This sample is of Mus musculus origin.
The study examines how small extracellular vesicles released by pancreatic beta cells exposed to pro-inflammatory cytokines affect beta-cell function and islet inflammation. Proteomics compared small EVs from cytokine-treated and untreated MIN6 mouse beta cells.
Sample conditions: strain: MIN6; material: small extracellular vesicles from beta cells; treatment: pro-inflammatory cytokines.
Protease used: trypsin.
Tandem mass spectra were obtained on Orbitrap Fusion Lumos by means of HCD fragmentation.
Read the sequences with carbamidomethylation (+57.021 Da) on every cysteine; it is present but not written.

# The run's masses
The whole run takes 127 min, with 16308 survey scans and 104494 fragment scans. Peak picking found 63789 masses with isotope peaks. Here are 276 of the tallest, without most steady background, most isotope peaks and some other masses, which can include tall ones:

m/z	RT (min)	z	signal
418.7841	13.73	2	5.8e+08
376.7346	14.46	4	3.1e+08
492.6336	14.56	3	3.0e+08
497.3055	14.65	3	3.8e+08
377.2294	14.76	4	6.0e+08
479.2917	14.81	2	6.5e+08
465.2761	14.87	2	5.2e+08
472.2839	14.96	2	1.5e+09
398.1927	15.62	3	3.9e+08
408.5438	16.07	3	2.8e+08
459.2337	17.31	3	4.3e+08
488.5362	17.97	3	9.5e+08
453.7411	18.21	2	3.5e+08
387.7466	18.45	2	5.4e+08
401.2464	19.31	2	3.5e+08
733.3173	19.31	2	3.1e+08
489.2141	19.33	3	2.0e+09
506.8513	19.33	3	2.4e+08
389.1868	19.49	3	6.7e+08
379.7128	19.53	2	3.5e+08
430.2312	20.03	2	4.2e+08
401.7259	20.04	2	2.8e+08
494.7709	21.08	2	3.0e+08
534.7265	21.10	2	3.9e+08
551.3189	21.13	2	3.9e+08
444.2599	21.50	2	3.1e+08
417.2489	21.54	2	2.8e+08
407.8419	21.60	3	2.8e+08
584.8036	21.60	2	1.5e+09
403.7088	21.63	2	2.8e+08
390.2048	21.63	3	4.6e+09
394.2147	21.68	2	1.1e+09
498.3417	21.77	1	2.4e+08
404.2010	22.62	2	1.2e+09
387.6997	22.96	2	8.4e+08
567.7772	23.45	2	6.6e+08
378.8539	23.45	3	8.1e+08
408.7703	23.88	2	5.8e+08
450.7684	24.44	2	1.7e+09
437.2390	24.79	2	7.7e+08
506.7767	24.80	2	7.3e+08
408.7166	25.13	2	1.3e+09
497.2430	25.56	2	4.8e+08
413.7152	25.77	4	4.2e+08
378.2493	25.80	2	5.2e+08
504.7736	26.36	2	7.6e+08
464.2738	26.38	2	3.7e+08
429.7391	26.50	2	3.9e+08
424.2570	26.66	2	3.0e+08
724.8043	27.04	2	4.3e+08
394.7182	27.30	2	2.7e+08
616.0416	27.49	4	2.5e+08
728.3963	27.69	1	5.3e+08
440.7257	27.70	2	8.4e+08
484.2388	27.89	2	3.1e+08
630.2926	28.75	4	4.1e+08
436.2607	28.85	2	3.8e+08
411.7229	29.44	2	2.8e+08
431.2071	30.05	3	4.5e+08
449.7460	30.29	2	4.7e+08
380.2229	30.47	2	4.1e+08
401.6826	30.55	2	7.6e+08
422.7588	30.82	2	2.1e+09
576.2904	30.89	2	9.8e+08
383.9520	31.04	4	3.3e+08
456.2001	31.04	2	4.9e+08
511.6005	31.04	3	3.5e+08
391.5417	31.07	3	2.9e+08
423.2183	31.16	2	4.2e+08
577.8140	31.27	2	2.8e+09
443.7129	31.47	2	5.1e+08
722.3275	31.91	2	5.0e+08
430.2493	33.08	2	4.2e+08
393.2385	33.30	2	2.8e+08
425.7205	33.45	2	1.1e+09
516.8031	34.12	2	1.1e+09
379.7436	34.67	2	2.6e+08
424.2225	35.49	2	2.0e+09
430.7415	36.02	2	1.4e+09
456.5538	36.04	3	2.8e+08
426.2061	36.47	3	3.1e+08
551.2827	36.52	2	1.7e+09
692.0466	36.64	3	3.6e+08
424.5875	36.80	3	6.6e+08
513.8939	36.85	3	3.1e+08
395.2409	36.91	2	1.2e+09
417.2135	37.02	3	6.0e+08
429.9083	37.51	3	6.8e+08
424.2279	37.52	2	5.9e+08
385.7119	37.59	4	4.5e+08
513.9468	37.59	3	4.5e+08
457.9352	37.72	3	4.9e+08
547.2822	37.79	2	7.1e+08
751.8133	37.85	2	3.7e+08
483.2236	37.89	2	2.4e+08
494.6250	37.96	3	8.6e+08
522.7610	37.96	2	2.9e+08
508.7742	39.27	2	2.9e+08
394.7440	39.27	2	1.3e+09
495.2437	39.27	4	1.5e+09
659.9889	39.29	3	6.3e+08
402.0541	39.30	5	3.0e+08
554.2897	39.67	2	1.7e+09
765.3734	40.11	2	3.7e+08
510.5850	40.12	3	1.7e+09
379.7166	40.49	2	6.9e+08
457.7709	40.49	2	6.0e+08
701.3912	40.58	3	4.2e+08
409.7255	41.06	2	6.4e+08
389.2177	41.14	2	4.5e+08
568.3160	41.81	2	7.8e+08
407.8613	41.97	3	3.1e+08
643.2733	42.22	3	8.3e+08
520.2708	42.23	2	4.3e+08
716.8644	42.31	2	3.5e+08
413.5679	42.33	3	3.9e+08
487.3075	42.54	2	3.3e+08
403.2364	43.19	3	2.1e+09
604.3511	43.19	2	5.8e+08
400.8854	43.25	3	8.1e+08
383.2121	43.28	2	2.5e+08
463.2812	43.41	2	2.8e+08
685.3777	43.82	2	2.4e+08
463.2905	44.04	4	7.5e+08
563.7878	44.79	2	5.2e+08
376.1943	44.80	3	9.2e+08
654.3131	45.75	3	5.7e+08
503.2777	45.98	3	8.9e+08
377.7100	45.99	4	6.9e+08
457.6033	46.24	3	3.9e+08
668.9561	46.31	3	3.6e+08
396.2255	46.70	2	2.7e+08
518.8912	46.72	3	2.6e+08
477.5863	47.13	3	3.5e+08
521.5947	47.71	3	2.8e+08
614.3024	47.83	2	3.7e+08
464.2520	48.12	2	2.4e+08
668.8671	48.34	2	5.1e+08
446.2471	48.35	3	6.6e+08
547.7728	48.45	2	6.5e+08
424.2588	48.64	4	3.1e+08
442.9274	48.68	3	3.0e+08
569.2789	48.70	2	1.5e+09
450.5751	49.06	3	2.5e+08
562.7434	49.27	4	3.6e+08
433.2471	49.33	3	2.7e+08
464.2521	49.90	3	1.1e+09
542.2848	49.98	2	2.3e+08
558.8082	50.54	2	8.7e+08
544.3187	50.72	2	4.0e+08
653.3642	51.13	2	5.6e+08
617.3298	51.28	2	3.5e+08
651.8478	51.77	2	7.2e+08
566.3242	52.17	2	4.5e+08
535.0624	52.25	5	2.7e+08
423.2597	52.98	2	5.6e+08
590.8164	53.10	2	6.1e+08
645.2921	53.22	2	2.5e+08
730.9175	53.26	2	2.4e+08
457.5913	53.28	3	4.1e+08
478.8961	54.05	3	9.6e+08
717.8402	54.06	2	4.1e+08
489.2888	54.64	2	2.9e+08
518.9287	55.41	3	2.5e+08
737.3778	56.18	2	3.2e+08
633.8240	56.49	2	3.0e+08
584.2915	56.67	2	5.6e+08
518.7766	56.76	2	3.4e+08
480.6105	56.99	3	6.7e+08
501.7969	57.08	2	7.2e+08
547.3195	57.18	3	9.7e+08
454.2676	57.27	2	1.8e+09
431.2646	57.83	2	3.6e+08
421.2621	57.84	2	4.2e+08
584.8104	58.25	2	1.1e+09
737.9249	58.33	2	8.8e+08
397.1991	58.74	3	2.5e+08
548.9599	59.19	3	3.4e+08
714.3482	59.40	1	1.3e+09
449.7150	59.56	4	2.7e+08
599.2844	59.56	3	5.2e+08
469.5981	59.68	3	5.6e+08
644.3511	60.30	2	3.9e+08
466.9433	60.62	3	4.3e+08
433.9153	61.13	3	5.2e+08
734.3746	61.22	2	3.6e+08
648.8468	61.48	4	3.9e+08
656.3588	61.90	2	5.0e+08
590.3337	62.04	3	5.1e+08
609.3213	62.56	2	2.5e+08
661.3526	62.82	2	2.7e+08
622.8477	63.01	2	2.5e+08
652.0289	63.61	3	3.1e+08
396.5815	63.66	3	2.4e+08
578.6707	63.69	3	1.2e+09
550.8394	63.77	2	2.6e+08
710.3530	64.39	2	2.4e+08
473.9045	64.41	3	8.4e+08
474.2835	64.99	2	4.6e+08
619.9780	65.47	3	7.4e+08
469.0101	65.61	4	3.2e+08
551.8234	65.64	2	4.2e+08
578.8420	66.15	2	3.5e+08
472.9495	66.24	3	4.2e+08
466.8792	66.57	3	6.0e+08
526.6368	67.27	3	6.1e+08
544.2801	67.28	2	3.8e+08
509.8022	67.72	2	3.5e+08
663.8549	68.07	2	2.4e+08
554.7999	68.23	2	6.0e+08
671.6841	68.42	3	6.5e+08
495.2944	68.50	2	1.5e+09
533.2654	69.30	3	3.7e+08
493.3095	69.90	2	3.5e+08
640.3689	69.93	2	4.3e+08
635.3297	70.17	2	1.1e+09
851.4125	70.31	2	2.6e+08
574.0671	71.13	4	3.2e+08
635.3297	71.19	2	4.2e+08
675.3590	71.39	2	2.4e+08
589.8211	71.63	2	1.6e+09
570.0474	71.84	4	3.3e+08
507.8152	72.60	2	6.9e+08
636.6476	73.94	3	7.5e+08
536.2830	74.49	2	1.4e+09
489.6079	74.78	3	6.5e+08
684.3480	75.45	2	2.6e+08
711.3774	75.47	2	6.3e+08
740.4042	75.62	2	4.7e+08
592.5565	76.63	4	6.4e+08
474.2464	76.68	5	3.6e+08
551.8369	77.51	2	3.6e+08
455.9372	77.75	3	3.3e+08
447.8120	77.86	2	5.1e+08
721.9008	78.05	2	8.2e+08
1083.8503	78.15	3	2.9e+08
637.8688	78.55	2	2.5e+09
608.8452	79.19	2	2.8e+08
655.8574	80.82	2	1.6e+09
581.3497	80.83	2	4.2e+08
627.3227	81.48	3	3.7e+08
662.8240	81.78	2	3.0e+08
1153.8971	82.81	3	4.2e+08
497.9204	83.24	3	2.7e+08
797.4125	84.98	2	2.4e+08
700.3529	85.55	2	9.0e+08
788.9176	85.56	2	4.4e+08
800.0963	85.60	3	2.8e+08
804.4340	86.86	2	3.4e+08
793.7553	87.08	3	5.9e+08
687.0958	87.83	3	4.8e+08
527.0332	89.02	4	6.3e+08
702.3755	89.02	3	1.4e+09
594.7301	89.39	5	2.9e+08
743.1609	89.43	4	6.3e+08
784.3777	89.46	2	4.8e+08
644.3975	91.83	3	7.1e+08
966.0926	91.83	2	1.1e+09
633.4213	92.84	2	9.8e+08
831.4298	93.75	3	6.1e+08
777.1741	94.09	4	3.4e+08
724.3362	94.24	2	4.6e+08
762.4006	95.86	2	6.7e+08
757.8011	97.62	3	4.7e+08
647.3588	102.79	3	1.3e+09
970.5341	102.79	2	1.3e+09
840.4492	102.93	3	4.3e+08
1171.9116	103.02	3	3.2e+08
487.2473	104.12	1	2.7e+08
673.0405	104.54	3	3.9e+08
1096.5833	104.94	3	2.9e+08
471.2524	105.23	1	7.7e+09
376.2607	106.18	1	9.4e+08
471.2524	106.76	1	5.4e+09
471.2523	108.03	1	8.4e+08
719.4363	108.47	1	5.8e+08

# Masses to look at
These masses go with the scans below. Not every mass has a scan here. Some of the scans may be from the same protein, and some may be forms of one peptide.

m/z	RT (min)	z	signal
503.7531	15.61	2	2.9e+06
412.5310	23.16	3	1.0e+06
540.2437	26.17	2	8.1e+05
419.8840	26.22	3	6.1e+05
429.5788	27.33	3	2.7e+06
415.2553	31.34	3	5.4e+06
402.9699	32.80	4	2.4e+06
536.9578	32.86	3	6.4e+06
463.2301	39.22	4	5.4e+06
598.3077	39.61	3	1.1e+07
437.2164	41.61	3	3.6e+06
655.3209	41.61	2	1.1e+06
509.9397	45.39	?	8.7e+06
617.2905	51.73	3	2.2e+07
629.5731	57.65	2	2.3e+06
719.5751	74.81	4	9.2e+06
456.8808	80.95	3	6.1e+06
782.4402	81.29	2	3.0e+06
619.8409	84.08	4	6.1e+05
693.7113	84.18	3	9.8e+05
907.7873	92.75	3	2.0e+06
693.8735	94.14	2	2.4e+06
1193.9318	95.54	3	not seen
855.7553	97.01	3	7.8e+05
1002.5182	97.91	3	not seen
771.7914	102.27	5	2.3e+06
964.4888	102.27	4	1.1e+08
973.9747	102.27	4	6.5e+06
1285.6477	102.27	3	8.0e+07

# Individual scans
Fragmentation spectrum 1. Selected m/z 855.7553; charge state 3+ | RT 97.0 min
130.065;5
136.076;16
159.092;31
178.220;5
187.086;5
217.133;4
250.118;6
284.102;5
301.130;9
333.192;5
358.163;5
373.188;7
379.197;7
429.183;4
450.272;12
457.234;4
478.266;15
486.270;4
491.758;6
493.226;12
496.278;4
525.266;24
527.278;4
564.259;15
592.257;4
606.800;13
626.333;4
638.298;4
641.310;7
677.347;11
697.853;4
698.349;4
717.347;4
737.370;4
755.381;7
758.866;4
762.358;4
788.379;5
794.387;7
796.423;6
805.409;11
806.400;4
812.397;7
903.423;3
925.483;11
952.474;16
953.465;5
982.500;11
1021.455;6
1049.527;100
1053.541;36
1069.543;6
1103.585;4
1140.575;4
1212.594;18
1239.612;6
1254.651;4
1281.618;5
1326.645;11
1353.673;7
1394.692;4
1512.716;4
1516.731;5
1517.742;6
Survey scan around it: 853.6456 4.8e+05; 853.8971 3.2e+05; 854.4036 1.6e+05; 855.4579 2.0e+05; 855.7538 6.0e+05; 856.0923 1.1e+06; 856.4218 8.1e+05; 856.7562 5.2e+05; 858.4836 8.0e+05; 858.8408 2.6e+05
Ion assignments:
y2: 333.192
y3: 493.226
y4: 564.259
y5: 677.347
y6: 805.409
y7: 952.474
y8: 1049.527
y8++: 525.266
y9: 1212.594
y9++: 606.800
y10: 1326.645
y11: 1512.716
b5: 496.278
b7: 755.381
b8: 812.397
b9: 925.483
b10: 982.500
b11: 1053.541
b12: 1239.612
b13: 1353.673
b14: 1516.731
y6-NH3: 788.379
b4-H2O: 379.197
b5-H2O: 478.266
b6-H2O: 638.298
b7-H2O: 737.370
b8-H2O: 794.387
internal-WN: 301.130
internal-PFQ: 373.188
internal-PFQI: 486.270
internal-PLGVCV: 626.333
Imm-Y: 136.076
Imm-W: 159.092
b14 isotope: 1517.742
Ranking:
1) EPLGVCVGIGAWNYPFQIACWK, 99%
Protein: 4-trimethylaminobutyraldehyde dehydrogenase (Aldh9a1, Q9JLJ2)

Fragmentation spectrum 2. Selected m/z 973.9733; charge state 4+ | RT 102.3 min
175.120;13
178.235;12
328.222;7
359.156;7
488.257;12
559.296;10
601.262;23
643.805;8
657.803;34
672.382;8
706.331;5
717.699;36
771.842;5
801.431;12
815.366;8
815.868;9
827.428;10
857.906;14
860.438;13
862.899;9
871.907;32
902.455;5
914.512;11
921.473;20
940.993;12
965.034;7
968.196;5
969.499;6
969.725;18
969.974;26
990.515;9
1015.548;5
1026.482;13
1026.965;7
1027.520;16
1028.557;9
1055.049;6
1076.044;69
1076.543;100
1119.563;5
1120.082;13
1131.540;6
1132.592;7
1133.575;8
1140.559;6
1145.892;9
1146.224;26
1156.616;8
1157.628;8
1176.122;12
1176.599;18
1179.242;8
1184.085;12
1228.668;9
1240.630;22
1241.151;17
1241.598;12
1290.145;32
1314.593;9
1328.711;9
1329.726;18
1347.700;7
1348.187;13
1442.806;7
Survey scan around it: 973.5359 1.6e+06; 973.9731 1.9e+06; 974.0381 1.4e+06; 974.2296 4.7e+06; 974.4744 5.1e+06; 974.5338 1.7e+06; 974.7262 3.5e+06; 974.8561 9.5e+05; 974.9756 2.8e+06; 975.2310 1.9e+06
Ion assignments:
y1: 175.120
y14++: 921.473
y16++: 1027.520
y17++: 1076.044
y17+++: 717.699
y18++: 1132.592
y21++: 1290.145
y21+++: 860.438
y29+++: 1145.892
b4: 359.156
b13: 1314.593
y15-H2O++: 969.974
p-NH3++++: 969.725
y17++ isotope: 1076.543
y29+++ isotope: 1146.224
Ranking:
1) GTEAVGSTFLEAIPMSLPPDVEFNRPFLCILYDR with a calcium ion in place of two protons (+37.947 Da) (unlocalised), 40%

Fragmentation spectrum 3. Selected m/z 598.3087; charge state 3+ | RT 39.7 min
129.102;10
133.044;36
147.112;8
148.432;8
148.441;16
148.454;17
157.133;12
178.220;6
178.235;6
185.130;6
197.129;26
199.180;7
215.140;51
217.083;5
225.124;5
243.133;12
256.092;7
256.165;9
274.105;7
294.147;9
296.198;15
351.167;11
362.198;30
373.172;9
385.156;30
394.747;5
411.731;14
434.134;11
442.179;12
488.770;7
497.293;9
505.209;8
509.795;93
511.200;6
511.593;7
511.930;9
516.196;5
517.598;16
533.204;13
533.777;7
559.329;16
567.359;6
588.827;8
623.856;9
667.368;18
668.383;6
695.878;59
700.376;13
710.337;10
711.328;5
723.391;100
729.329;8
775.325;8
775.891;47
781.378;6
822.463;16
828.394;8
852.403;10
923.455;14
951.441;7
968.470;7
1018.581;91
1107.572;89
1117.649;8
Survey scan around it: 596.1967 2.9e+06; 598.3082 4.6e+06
Ion assignments:
y1: 147.112
y4: 497.293
y6: 723.391
y6++: 362.198
y7: 822.463
y7++: 411.731
y9: 1018.581
y9++: 509.795
y10: 1117.649
y10++: 559.329
y11++: 623.856
y12++: 667.368
y13++: 695.878
y14++: 775.891
y14+++: 517.598
b2: 243.133
b7: 775.325
y1-H2O: 129.102
b2-H2O: 225.124
b3-H2O: 385.156
b4-H2O: 442.179
a2: 215.140
internal-VP: 197.129
internal-SE: 217.083
internal-GSE-H2O: 256.092
internal-GSE: 274.105
internal-VPV: 296.198
internal-GSEV: 373.172
internal-CGSE: 434.134
Imm-C(cam): 133.044
Ranking:
1) ELCGSEVPVVPEHGRK, 99%

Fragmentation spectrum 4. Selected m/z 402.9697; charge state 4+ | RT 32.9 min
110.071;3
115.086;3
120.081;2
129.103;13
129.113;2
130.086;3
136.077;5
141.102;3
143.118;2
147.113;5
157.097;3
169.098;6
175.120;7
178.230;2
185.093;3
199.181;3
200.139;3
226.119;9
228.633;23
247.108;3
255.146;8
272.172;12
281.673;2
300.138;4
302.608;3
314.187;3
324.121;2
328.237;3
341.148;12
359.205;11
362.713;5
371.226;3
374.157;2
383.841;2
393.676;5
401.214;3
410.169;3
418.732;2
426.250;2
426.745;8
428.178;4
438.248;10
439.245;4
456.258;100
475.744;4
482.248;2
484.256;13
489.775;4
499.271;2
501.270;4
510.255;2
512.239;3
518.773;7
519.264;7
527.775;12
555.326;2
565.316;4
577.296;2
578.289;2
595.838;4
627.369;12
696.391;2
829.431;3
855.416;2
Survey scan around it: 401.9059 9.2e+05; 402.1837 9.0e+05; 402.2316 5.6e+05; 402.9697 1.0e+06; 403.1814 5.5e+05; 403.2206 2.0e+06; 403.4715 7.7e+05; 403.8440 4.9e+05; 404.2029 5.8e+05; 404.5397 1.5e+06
Ion assignments:
y1: 175.120
y2: 272.172
y3: 359.205
y4: 456.258
y4++: 228.633
y5: 555.326
b2: 200.139
b3: 328.237
b6: 627.369
b6++: 314.187
b7++: 362.713
b8++: 426.745
b9++: 484.256
b10++: 527.775
y2-NH3: 255.146
y4-H2O: 438.248
b9-NH3++: 475.744
b10-H2O++: 518.773
b10-NH3++: 519.264
internal-PA-CO: 141.102
internal-PS-CO: 157.097
internal-PA: 169.098
internal-PS: 185.093
internal-PQ: 226.119
internal-PAM: 300.138
internal-PQD: 341.148
internal-PQDS: 428.178
Imm-R: 129.113
Ranking:
1) KAKPAMPQDSVPSPR, 99%
Protein: ATP-citrate synthase (Acly, Q3V117)

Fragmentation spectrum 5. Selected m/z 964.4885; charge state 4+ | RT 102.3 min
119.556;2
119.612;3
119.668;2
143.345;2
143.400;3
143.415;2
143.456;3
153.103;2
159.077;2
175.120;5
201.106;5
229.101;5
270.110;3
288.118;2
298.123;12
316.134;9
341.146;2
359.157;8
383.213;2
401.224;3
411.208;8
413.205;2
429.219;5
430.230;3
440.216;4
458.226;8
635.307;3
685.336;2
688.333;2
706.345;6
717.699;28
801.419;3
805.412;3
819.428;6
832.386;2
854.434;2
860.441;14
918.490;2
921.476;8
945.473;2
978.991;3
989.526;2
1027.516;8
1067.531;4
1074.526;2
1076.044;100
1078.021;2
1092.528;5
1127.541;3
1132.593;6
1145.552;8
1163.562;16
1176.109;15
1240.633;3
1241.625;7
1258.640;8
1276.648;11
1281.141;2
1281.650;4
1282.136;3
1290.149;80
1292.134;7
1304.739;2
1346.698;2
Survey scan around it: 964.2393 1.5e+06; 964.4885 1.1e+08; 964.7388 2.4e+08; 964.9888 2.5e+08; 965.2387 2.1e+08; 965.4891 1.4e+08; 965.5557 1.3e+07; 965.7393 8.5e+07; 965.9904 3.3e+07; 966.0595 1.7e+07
Ion assignments:
y1: 175.120
y14++: 921.476
y15++: 978.991
y16++: 1027.516
y17++: 1076.044
y17+++: 717.699
y18++: 1132.593
y19++: 1176.109
y20++: 1241.625
y21++: 1290.149
y21+++: 860.441
y22++: 1346.698
b2: 159.077
b3: 288.118
b4: 359.157
b5: 458.226
b11: 1092.528
b12: 1163.562
b13: 1276.648
y6-H2O++: 411.208
y17-NH3++: 1067.531
y21-H2O++: 1281.141
b3-H2O: 270.110
b4-H2O: 341.146
b5-H2O: 440.216
b9-H2O: 832.386
b10-H2O: 945.473
b12-H2O: 1145.552
b13-H2O: 1258.640
a5: 430.230
internal-PM-CO: 201.106
internal-PM: 229.101
internal-PMS-H2O: 298.123
internal-PMS: 316.134
internal-IPMS: 429.219
y21-H2O++ isotope: 1281.650
Ranking:
1) GTEAVGSTFLEAIPMSLPPDVEFNRPFLCILYDR, 90%

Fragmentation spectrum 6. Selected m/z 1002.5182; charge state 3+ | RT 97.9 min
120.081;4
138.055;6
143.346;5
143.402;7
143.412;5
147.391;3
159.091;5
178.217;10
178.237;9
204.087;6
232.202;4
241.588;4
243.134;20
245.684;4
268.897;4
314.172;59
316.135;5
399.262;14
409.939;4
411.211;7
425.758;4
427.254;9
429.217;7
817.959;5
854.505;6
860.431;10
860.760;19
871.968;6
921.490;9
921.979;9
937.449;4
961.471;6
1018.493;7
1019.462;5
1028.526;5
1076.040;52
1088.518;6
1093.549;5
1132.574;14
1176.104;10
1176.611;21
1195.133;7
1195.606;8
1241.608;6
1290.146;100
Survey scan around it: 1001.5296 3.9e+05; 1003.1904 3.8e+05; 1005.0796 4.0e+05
Against scan 5, the neutral mass is about 849.39 Da lighter. Recurring here: that scan's y14++, y17++, y18++, y19++, y20++ and y21++. Moved by the same mass: that scan's b11 to 243.134 (b2 here), b12 to 314.172 (b3 here), b13 to 427.254 (b4 here).
Ion assignments:
y14++: 921.490
y17++: 1076.040
y18++: 1132.574
y19++: 1176.104
y20++: 1241.608
y21++: 1290.146
b2: 243.134
b3: 314.172
b4: 427.254
y16-H2O++: 1018.493
a4: 399.262
internal-PMS: 316.135
internal-IPMS: 429.217
Imm-F: 120.081
y19++ isotope: 1176.611
Ranking:
1) LEAIPMSLPPDVEFNRPFLCILYDR, 90%

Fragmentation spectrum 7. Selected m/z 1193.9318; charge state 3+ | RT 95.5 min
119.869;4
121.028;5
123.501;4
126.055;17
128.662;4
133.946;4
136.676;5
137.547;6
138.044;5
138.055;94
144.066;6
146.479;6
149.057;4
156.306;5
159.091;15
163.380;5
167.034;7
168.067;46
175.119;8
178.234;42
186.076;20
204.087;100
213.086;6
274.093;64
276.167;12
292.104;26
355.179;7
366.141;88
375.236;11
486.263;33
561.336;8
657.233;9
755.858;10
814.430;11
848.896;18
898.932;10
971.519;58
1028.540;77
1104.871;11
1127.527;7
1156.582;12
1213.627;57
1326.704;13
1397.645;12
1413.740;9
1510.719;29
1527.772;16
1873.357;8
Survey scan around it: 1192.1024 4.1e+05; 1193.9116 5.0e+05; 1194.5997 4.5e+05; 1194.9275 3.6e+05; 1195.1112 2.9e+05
Ion assignments:
y1: 175.119
y2: 276.167
y3: 375.236
y5: 561.336
y9: 971.519
y9++: 486.263
y10: 1028.540
y11: 1156.582
y12: 1213.627
y13: 1326.704
y14: 1413.740
y15: 1527.772
b13: 1397.645
b14: 1510.719
Imm-W: 159.091
Ranking:
1) YSIGGLSPNSEYEIWVSAVNSIGQGPPSESVVTR, 90%
Protein: Receptor-type tyrosine-protein phosphatase S (Ptprs, B0V2N1)

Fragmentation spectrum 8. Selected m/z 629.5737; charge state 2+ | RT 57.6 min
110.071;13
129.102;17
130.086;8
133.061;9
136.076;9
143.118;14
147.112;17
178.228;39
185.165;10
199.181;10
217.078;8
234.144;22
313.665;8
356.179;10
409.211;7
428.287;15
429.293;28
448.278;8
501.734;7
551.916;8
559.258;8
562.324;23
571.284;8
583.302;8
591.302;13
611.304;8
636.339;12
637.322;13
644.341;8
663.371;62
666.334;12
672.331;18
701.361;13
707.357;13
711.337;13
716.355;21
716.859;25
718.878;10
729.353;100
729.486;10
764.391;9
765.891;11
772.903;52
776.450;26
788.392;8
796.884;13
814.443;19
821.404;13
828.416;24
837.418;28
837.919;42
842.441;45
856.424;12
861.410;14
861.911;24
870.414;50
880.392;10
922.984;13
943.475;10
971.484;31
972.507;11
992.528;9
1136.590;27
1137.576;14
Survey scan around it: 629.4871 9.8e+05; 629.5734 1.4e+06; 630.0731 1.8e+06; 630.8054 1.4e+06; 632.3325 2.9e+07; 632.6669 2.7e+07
Ion assignments: no assignments
Ranking: none found

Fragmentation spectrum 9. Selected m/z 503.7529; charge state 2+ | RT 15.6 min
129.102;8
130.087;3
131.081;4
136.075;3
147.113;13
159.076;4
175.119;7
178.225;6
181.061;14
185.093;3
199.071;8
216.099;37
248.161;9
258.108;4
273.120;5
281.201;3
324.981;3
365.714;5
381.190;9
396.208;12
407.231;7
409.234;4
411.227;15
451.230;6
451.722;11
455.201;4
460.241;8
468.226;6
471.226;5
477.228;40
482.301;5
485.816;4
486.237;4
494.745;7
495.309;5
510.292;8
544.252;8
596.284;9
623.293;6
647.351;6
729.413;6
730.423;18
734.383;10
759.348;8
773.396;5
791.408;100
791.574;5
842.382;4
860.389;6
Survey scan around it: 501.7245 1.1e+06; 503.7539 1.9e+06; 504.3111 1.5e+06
Ion assignments:
y1: 147.113
y2: 248.161
y3: 411.227
y4: 510.292
y5: 647.351
y6: 734.383
y7: 791.408
y7++: 396.208
y8++: 460.241
b2: 216.099
b3: 273.120
b6: 596.284
b7: 759.348
b8: 860.389
y1-H2O: 129.102
y1-NH3: 130.087
y7-H2O: 773.396
y8-H2O++: 451.230
y8-NH3++: 451.722
b2-NH3: 199.071
b8-H2O: 842.382
p-H2O++: 494.745
internal-GSHV: 381.190
Imm-Y: 136.075
Ranking:
1) SQGSHVYTK, 99%

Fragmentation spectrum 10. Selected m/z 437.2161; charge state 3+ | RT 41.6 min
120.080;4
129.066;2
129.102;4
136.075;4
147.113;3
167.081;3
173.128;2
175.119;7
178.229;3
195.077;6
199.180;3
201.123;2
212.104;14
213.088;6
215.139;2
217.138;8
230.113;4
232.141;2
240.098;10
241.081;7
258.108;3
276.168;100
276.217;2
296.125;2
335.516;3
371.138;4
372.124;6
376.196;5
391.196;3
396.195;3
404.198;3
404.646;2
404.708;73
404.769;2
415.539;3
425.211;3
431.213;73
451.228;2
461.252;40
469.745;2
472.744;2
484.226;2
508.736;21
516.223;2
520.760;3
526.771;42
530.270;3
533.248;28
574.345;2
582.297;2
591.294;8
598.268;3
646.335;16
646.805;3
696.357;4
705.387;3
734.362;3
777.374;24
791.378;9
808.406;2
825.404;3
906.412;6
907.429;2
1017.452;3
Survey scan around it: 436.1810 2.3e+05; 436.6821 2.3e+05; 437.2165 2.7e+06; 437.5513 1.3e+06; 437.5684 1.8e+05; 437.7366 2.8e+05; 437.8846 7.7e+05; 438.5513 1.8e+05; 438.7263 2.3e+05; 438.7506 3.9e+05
Ion assignments:
y1: 175.119
y2: 276.168
y3: 391.196
y6++: 376.196
y7: 808.406
y7++: 404.708
y8++: 461.252
y9++: 526.771
y10++: 591.294
b2: 258.108
y4-NH3: 530.270
y6-NH3: 734.362
y7-NH3: 791.378
y7-NH3++: 396.195
b2-H2O: 240.098
b2-NH3: 241.081
b3-H2O: 371.138
b3-NH3: 372.124
b4-H2O: 484.226
b6-H2O: 598.268
b8-H2O++: 451.228
b9-NH3: 1017.452
b9-H2O++: 508.736
a2: 230.113
p-H2O+++: 431.213
Imm-F: 120.080
Ranking:
1) QEMIGGFRDTR, 99%

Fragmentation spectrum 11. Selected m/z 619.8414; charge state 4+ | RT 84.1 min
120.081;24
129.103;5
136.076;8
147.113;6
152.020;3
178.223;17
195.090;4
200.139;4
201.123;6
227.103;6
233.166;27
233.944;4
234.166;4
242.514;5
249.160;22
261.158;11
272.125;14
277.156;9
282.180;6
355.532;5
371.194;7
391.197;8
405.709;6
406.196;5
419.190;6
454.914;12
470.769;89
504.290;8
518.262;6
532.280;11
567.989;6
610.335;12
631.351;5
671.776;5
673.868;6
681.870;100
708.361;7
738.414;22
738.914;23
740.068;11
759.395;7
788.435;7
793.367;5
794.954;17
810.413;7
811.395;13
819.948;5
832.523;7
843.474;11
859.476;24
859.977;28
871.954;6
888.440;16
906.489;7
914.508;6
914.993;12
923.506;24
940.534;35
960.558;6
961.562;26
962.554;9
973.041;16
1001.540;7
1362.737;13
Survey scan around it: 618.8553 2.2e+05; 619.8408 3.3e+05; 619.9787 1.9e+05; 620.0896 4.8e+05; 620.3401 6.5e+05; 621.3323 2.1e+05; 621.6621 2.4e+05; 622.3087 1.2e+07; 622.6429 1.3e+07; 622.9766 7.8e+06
Ion assignments:
y1: 147.113
y11: 1362.737
y11++: 681.870
y11+++: 454.914
y12++: 738.414
y13++: 794.954
y14++: 859.476
y15++: 923.506
y16++: 973.041
y20+++: 788.435
b2: 261.158
b5: 532.280
b6: 631.351
b7: 759.395
b8: 888.440
b9: 1001.540
y1-H2O: 129.103
y15-H2O++: 914.508
y15-NH3++: 914.993
b15-H2O++: 871.954
a2: 233.166
internal-PE: 227.103
internal-GDV: 272.125
internal-QEL: 371.194
internal-PEYK: 518.262
Imm-F: 120.081
Imm-Y: 136.076
y12++ isotope: 738.914
y14++ isotope: 859.977
Ranking:
1) LFGDVVQELLPEYKEKEVVNK, 90%
Protein: DNA replication licensing factor MCM7 (Mcm7, Q61881)

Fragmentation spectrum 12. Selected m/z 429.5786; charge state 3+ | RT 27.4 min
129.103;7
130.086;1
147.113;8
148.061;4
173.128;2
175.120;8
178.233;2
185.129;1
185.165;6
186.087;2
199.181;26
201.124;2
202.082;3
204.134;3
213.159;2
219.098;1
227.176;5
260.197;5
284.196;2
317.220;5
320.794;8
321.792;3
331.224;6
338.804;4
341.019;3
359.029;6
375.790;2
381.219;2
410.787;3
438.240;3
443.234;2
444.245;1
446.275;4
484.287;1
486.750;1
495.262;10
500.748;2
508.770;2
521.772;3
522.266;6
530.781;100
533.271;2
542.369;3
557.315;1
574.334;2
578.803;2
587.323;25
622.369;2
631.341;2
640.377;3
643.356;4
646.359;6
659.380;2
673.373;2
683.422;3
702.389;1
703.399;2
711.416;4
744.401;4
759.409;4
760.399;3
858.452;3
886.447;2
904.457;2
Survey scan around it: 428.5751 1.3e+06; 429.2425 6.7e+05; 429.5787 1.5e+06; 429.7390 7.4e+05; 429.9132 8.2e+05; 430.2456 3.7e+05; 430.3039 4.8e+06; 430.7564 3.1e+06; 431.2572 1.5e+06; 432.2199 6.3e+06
Ion assignments:
y1: 175.120
y2: 331.224
y6++: 381.219
y7++: 438.240
y8++: 495.262
y9++: 530.781
y10++: 587.323
b2: 227.176
y3-NH3: 443.234
y5-NH3: 643.356
y6-NH3: 744.401
y7-NH3: 858.452
y8-NH3++: 486.750
y9-H2O++: 521.772
y9-NH3++: 522.266
a2: 199.181
internal-TV-CO: 173.128
internal-IA: 185.129
internal-AN: 186.087
internal-TV: 201.124
Ranking:
1) LIANNTTVERR, 98%
Protein: Actin-like protein 6A (Actl6a, Q9Z2N8)

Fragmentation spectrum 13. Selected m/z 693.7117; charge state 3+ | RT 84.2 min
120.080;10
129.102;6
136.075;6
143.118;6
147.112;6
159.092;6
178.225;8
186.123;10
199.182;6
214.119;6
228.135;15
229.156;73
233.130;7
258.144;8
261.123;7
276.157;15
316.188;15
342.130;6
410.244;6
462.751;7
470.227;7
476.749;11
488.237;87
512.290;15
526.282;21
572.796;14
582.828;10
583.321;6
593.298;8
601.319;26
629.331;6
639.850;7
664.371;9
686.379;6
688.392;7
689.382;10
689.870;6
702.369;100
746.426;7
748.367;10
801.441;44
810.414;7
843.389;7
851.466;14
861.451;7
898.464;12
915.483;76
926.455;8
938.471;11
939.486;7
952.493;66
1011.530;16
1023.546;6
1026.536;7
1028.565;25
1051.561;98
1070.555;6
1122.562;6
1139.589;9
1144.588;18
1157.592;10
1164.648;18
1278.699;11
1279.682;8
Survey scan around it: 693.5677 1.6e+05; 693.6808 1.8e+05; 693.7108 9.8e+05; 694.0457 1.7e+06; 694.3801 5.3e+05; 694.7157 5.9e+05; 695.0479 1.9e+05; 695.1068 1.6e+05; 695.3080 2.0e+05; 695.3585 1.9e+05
Ion assignments:
y1: 147.112
y2: 276.157
y4: 488.237
y5: 601.319
y6: 702.369
y7: 801.441
y8: 915.483
y9: 1028.565
b6: 593.298
b9: 952.493
b9++: 476.749
b10: 1051.561
b10++: 526.282
b11: 1164.648
b11++: 582.828
b12: 1278.699
b12++: 639.850
b13++: 689.382
y1-H2O: 129.102
y4-H2O: 470.227
y8-NH3: 898.464
a2: 143.118
a3: 258.144
internal-NV-CO: 186.123
internal-NV: 214.119
internal-IN: 228.135
internal-PY-CO: 233.130
internal-PY: 261.123
internal-PDE: 342.130
Imm-Y: 136.075
Ranking:
1) GIDIHGVPYVINVTLPDEK, 99%
Protein: ATP-dependent RNA helicase DDX1 (Ddx1, Q91VR5)

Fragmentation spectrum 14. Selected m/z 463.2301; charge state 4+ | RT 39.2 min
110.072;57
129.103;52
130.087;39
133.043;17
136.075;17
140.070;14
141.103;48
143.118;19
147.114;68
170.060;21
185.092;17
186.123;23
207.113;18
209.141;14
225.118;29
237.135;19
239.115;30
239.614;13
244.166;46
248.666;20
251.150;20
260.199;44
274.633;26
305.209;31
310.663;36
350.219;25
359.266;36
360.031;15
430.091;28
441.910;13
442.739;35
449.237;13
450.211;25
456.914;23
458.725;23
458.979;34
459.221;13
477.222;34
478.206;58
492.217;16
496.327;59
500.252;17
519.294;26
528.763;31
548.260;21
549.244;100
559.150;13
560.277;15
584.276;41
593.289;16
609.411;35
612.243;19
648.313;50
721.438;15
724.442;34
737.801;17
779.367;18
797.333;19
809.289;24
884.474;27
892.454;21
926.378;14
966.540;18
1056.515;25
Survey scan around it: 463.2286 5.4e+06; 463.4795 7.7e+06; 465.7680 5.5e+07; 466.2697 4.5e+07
Ion assignments:
y1: 147.114
y2: 260.199
y3: 359.266
y4: 496.327
y4++: 248.666
y5: 609.411
y5++: 305.209
y6: 724.442
y7: 884.474
y7++: 442.739
y8++: 500.252
y9: 1056.515
y9++: 528.763
y10++: 593.289
y1-H2O: 129.103
y1-NH3: 130.087
y10-H2O++: 584.276
b4-H2O: 477.222
b4-NH3: 478.206
b4-H2O++: 239.115
b5-H2O: 548.260
b5-NH3: 549.244
b5-H2O++: 274.633
b6-NH3: 648.313
b11-H2O++: 612.243
b13-NH3++: 737.801
p-H2O++++: 458.725
p-NH3++++: 458.979
internal-HV-CO: 209.141
internal-HV: 237.135
internal-IH: 251.150
internal-IHV: 350.219
Imm-H: 110.072
Imm-C(cam): 133.043
Ranking:
1) QTQHAVEGDCDIHVLK, 99%

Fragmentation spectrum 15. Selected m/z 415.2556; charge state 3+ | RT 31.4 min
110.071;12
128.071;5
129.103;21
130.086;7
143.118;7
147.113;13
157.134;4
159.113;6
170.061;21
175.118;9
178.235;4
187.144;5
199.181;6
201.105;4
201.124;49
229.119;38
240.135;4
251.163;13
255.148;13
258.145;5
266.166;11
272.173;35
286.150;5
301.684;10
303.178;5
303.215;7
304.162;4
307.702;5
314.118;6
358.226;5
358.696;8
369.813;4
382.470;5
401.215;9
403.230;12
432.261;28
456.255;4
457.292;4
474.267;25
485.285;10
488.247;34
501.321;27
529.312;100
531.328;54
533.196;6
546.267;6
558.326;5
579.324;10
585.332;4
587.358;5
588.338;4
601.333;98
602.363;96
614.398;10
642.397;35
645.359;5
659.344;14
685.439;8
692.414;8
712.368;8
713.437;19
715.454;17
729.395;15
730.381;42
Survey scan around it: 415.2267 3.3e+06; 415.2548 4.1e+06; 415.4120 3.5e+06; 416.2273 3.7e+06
Ion assignments:
y1: 147.113
y2: 303.215
y3: 432.261
y4: 531.328
y4++: 266.166
y5: 602.363
y5++: 301.684
y6: 715.454
y6++: 358.226
b5: 529.312
b6: 642.397
b7: 713.437
y1-H2O: 129.103
y1-NH3: 130.086
y5-NH3: 585.332
y9-NH3++: 485.285
a6: 614.398
a7: 685.439
internal-AVER: 456.255
Ranking:
1) TRGTLLAVERK, 99%

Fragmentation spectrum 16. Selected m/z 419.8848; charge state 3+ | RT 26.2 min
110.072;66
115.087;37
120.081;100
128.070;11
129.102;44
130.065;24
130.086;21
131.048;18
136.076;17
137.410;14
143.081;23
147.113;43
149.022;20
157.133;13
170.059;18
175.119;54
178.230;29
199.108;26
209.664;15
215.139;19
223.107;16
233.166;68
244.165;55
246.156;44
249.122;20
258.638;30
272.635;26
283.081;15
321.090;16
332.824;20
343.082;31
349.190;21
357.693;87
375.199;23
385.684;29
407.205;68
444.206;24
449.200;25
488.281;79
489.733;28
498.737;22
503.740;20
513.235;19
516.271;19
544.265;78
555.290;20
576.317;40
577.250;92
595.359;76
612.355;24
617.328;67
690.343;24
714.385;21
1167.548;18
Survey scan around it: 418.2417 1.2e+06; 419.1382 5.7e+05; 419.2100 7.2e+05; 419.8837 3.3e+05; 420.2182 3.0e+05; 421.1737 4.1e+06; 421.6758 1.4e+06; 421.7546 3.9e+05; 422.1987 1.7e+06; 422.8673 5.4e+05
Ion assignments:
y1: 175.119
y2: 246.156
y3: 375.199
y4: 488.281
y5: 617.328
y6: 714.385
y6++: 357.693
b3: 407.205
b4: 544.265
b4++: 272.635
b6++: 385.684
a2: 223.107
a4: 516.271
Imm-H: 110.072
Imm-Y: 136.076
Ranking:
1) SYRHPELEAR, 99%
Protein: EKC/KEOPS complex subunit Tp53rkb (Tp53rkb, Q99PW4)

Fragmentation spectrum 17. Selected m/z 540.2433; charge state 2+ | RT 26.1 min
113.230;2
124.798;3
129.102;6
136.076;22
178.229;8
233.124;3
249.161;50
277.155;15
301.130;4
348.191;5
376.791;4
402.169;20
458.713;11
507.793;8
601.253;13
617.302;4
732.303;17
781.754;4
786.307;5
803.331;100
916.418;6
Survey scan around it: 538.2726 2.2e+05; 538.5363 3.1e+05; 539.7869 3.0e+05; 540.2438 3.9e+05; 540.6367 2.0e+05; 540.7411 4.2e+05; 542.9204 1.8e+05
Ion assignments:
y4: 601.253
y4++: 301.130
y5: 732.303
y6: 803.331
y6++: 402.169
y7: 916.418
y7++: 458.713
b2: 277.155
b3: 348.191
y6-NH3: 786.307
a2: 249.161
Imm-Y: 136.076
Ranking:
1) YIAMCHER, 99%
Protein: DNA replication licensing factor MCM7 (Mcm7, Q61881)

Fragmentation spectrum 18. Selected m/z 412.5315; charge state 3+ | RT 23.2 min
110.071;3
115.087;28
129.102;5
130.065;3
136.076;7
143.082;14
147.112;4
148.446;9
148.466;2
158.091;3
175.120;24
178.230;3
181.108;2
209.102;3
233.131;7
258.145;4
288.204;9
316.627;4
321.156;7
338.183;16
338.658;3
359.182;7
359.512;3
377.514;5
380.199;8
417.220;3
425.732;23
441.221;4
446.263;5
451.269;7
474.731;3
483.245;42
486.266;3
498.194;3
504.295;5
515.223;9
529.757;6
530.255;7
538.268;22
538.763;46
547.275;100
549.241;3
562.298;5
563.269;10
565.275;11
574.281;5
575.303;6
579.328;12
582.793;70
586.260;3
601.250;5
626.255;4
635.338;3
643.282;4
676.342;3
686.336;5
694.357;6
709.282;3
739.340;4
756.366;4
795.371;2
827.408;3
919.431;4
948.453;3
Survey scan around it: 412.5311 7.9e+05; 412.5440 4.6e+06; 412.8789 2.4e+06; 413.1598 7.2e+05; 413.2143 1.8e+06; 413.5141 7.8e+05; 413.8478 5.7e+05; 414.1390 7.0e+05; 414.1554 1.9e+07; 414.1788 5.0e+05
Ion assignments:
y1: 175.120
y3: 441.221
y4: 601.250
b4: 504.295
b5: 635.338
b6: 795.371
y1-NH3: 158.091
Imm-H: 110.071
Imm-Y: 136.076
Ranking:
1) RYIAMCHER, 90%
Protein: DNA replication licensing factor MCM7 (Mcm7, Q61881)

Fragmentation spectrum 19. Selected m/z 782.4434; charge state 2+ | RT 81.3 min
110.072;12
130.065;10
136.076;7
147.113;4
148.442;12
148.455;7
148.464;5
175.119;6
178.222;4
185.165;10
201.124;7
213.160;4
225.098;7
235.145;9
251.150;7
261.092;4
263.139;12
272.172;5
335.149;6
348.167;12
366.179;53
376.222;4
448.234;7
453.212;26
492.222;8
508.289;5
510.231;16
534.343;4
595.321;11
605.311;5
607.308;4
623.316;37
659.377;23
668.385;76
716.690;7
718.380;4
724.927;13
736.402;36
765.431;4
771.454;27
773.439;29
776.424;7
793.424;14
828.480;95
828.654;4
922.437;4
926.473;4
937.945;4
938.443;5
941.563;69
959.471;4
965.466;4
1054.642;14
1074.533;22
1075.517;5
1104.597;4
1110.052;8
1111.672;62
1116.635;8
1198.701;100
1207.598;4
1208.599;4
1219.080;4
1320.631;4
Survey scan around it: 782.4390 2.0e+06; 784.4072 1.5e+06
Ion assignments:
y1: 175.119
y2: 335.149
y3: 448.234
y6: 771.454
y7: 828.480
y8: 941.563
y9: 1054.642
y10: 1111.672
y11: 1198.701
y12++: 668.385
y13++: 724.927
b3: 366.179
b4: 453.212
b5: 510.231
b6: 623.316
b7: 736.402
b8: 793.424
b11: 1116.635
y12-H2O++: 659.377
b3-H2O: 348.167
b5-H2O: 492.222
b6-H2O: 605.311
a2: 201.124
a6: 595.321
a8: 765.431
p-H2O++: 773.439
internal-HS: 225.098
internal-IH: 251.150
Imm-H: 110.072
Ranking:
1) DIHSGLIGPLLICR, 75%
2) DLHSGLIGPILICR, 20%

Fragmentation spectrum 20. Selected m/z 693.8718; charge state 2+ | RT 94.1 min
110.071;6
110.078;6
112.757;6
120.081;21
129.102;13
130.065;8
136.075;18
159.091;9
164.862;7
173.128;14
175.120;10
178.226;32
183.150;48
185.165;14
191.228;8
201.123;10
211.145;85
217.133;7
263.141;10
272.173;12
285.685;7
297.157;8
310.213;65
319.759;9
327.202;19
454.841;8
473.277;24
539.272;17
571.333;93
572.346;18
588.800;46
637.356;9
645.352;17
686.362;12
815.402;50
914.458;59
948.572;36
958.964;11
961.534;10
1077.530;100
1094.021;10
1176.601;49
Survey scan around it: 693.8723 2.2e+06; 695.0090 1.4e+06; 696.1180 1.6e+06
Ion assignments:
y1: 175.120
y5: 571.333
y6: 686.362
y7: 815.402
y9: 1077.530
y9++: 539.272
y10: 1176.601
y10++: 588.800
y11++: 645.352
b2: 211.145
b3: 310.213
b4: 473.277
b5: 572.346
a2: 183.150
internal-VY: 263.141
Imm-Y: 136.075
Ranking:
1) PLVYVEDPKGNR, 99%

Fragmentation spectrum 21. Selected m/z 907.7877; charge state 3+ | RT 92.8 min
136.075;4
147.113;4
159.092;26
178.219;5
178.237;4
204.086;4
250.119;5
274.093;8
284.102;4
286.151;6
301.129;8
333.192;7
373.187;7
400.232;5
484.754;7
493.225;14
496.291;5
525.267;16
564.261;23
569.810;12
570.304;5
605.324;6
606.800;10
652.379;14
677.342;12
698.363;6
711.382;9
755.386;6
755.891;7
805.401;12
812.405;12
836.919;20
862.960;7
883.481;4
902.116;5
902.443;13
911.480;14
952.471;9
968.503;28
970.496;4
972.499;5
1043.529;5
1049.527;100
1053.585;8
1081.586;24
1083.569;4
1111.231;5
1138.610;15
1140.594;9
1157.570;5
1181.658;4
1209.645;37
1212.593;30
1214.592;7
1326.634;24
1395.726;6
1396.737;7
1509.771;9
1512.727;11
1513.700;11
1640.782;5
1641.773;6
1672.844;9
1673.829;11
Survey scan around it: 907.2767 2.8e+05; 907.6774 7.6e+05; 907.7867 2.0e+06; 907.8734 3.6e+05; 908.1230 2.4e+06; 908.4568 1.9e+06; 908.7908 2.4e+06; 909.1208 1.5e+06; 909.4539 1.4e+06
Relative to scan 1, the neutral mass is about 156.10 Da heavier. The peaks in common include scan 1's y6, y7, y8, y8++, y9, y9++, y10 and y11. Moved by the same mass: that scan's b5 to 652.379 (b6 here), b7 to 911.480 (b8 here), b8 to 968.503 (b9 here), b9 to 1081.586 (b10 here), b10 to 1138.610 (b11 here).
Ion assignments:
y1: 147.113
y2: 333.192
y3: 493.225
y4: 564.261
y5: 677.342
y6: 805.401
y7: 952.471
y8: 1049.527
y8++: 525.267
y9: 1212.593
y9++: 606.800
y10: 1326.634
y11: 1512.727
y13: 1640.782
b2: 286.151
b4: 496.291
b6: 652.379
b7: 812.405
b8: 911.480
b9: 968.503
b9++: 484.754
b10: 1081.586
b11: 1138.610
b11++: 569.810
b12: 1209.645
b12++: 605.324
b13: 1395.726
b13++: 698.363
b14: 1509.771
b14++: 755.386
b15: 1672.844
b15++: 836.919
a8: 883.481
a10: 1053.585
a12: 1181.658
p-NH3+++: 902.116
internal-WN: 301.129
internal-PFQ: 373.187
Imm-Y: 136.075
Imm-W: 159.092
b14++ isotope: 755.891
p-NH3+++ isotope: 902.443
b13 isotope: 1396.737
y13 isotope: 1641.773
Ranking:
1) REPLGVCVGIGAWNYPFQIACWK, 99%
Protein: 4-trimethylaminobutyraldehyde dehydrogenase (Aldh9a1, Q9JLJ2)

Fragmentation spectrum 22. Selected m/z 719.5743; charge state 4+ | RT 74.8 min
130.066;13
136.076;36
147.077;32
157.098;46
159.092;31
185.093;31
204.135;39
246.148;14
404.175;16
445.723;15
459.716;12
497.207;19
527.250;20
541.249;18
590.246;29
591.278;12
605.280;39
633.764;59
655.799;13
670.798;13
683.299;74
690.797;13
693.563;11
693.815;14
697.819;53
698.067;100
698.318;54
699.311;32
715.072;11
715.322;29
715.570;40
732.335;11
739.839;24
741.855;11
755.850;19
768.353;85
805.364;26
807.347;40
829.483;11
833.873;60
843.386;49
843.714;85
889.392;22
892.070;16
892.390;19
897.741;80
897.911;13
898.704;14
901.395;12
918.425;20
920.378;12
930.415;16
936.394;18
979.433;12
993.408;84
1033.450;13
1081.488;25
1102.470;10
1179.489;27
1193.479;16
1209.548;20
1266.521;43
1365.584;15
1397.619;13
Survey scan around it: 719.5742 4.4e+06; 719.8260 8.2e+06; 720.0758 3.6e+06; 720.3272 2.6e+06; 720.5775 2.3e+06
Ion assignments:
y2: 204.135
y4+++: 159.092
y7: 807.347
y7++: 404.175
y8: 936.394
y9: 993.408
y9++: 497.207
y10: 1179.489
y10++: 590.246
y11: 1266.521
y11++: 633.764
y12: 1365.584
y12++: 683.299
y13++: 739.839
y14++: 768.353
y15++: 833.873
y16++: 897.911
y17++: 979.433
y18+++: 715.322
y20+++: 805.364
y21+++: 843.386
y22+++: 897.741
y23++++: 697.819
b2: 185.093
b7: 918.425
b7++: 459.716
b8: 1081.488
b8++: 541.249
b9: 1209.548
b9++: 605.280
b10++: 670.798
b11: 1397.619
b11++: 699.311
b12++: 755.850
y16-NH3++: 889.392
b7-NH3: 901.395
b11-NH3++: 690.797
a2: 157.098
p-H2O++++: 715.072
Imm-Y: 136.076
y23++++ isotope: 698.067
y23++++ 2nd isotope: 698.318
y21+++ isotope: 843.714
Ranking:
1) SPYNNRWYQMGIVSWGEGCDRDGK, 99%

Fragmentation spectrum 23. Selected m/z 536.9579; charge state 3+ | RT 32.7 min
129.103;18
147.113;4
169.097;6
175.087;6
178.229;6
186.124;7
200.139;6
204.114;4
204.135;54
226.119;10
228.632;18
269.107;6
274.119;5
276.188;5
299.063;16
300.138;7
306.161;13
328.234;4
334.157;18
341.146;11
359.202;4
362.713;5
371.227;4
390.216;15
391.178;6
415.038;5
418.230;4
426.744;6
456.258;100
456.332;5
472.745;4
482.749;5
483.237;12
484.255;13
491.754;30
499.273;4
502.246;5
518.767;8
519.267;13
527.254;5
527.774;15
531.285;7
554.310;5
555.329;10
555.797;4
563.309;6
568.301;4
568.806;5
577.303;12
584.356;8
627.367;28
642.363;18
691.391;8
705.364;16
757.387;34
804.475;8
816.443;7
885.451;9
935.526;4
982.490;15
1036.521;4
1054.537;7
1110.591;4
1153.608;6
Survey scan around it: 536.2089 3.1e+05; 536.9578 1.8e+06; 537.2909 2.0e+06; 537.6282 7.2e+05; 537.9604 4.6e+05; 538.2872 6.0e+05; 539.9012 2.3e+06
The same neutral mass as scan 4, at another charge and at about the same time. Shared peaks include scan 4's b7++, b8++, b9++, b10++, y3, y4, y4++ and y5.
Ion assignments:
y3: 359.202
y4: 456.258
y4++: 228.632
y5: 555.329
y6: 642.363
y7: 757.387
y8: 885.451
y9: 982.490
y9++: 491.754
y13++: 705.364
b2: 200.139
b3: 328.234
b6: 627.367
b7++: 362.713
b8++: 426.744
b9++: 484.255
b10: 1054.537
b10++: 527.774
b11: 1153.608
b11++: 577.303
y9-H2O++: 482.749
y9-NH3++: 483.237
b8-NH3++: 418.230
b10-H2O: 1036.521
b10-H2O++: 518.767
b10-NH3++: 519.267
b11-H2O++: 568.301
p-NH3+++: 531.285
internal-PA: 169.097
internal-PQ: 226.119
internal-PAM: 300.138
internal-PQD: 341.146
b11-H2O++ isotope: 568.806
Ranking:
1) KAKPAMPQDSVPSPR, 99%
Protein: ATP-citrate synthase (Acly, Q3V117)

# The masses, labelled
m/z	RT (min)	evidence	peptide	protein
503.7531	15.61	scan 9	SQGSHVYTK	-
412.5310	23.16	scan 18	RYIAMCHER	Mcm7
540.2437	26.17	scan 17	YIAMCHER	Mcm7
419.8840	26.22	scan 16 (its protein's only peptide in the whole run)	SYRHPELEAR	Tp53rkb (rests on one peptide)
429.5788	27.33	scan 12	LIANNTTVERR	Actl6a
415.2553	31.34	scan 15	TRGTLLAVERK	-
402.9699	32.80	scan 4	KAKPAMPQDSVPSPR	Acly
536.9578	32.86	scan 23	KAKPAMPQDSVPSPR	Acly
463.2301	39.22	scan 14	QTQHAVEGDCDIHVLK	-
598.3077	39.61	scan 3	ELCGSEVPVVPEHGRK	-
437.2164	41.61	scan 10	QEMIGGFRDTR	-
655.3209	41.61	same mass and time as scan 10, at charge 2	QEMIGGFRDTR	-
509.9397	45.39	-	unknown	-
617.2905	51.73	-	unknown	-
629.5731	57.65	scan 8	unknown	-
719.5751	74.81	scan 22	SPYNNRWYQMGIVSWGEGCDRDGK	-
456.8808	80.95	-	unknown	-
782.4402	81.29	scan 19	DIHSGLIGPLLICR (I or L uncertain)	-
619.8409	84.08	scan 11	LFGDVVQELLPEYKEKEVVNK	Mcm7
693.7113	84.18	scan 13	GIDIHGVPYVINVTLPDEK	Ddx1
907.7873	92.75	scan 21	REPLGVCVGIGAWNYPFQIACWK	Aldh9a1
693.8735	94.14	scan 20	PLVYVEDPKGNR	-
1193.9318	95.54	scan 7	YSIGGLSPNSEYEIWVSAVNSIGQGPPSESVVTR	Ptprs
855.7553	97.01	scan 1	EPLGVCVGIGAWNYPFQIACWK	Aldh9a1
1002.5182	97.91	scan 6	LEAIPMSLPPDVEFNRPFLCILYDR	-
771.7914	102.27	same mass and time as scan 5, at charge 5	GTEAVGSTFLEAIPMSLPPDVEFNRPFLCILYDR	-
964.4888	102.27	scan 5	GTEAVGSTFLEAIPMSLPPDVEFNRPFLCILYDR	-
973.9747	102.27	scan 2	GTEAVGSTFLEAIPMSLPPDVEFNRPFLCILYDR with a calcium ion in place of two protons (+37.947 Da) (unlocalised) (only a guess)	-
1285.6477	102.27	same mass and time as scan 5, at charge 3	GTEAVGSTFLEAIPMSLPPDVEFNRPFLCILYDR	-

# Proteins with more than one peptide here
- Scans 1 and 21: 2 peptides of 4-trimethylaminobutyraldehyde dehydrogenase (Aldh9a1, Q9JLJ2). These scans cover residues 144-166 of its 494 residues.
- Scans 11, 17 and 18: 3 peptides of DNA replication licensing factor MCM7 (Mcm7, Q61881). These scans cover residues 76-96 and 561-569 of its 719 residues.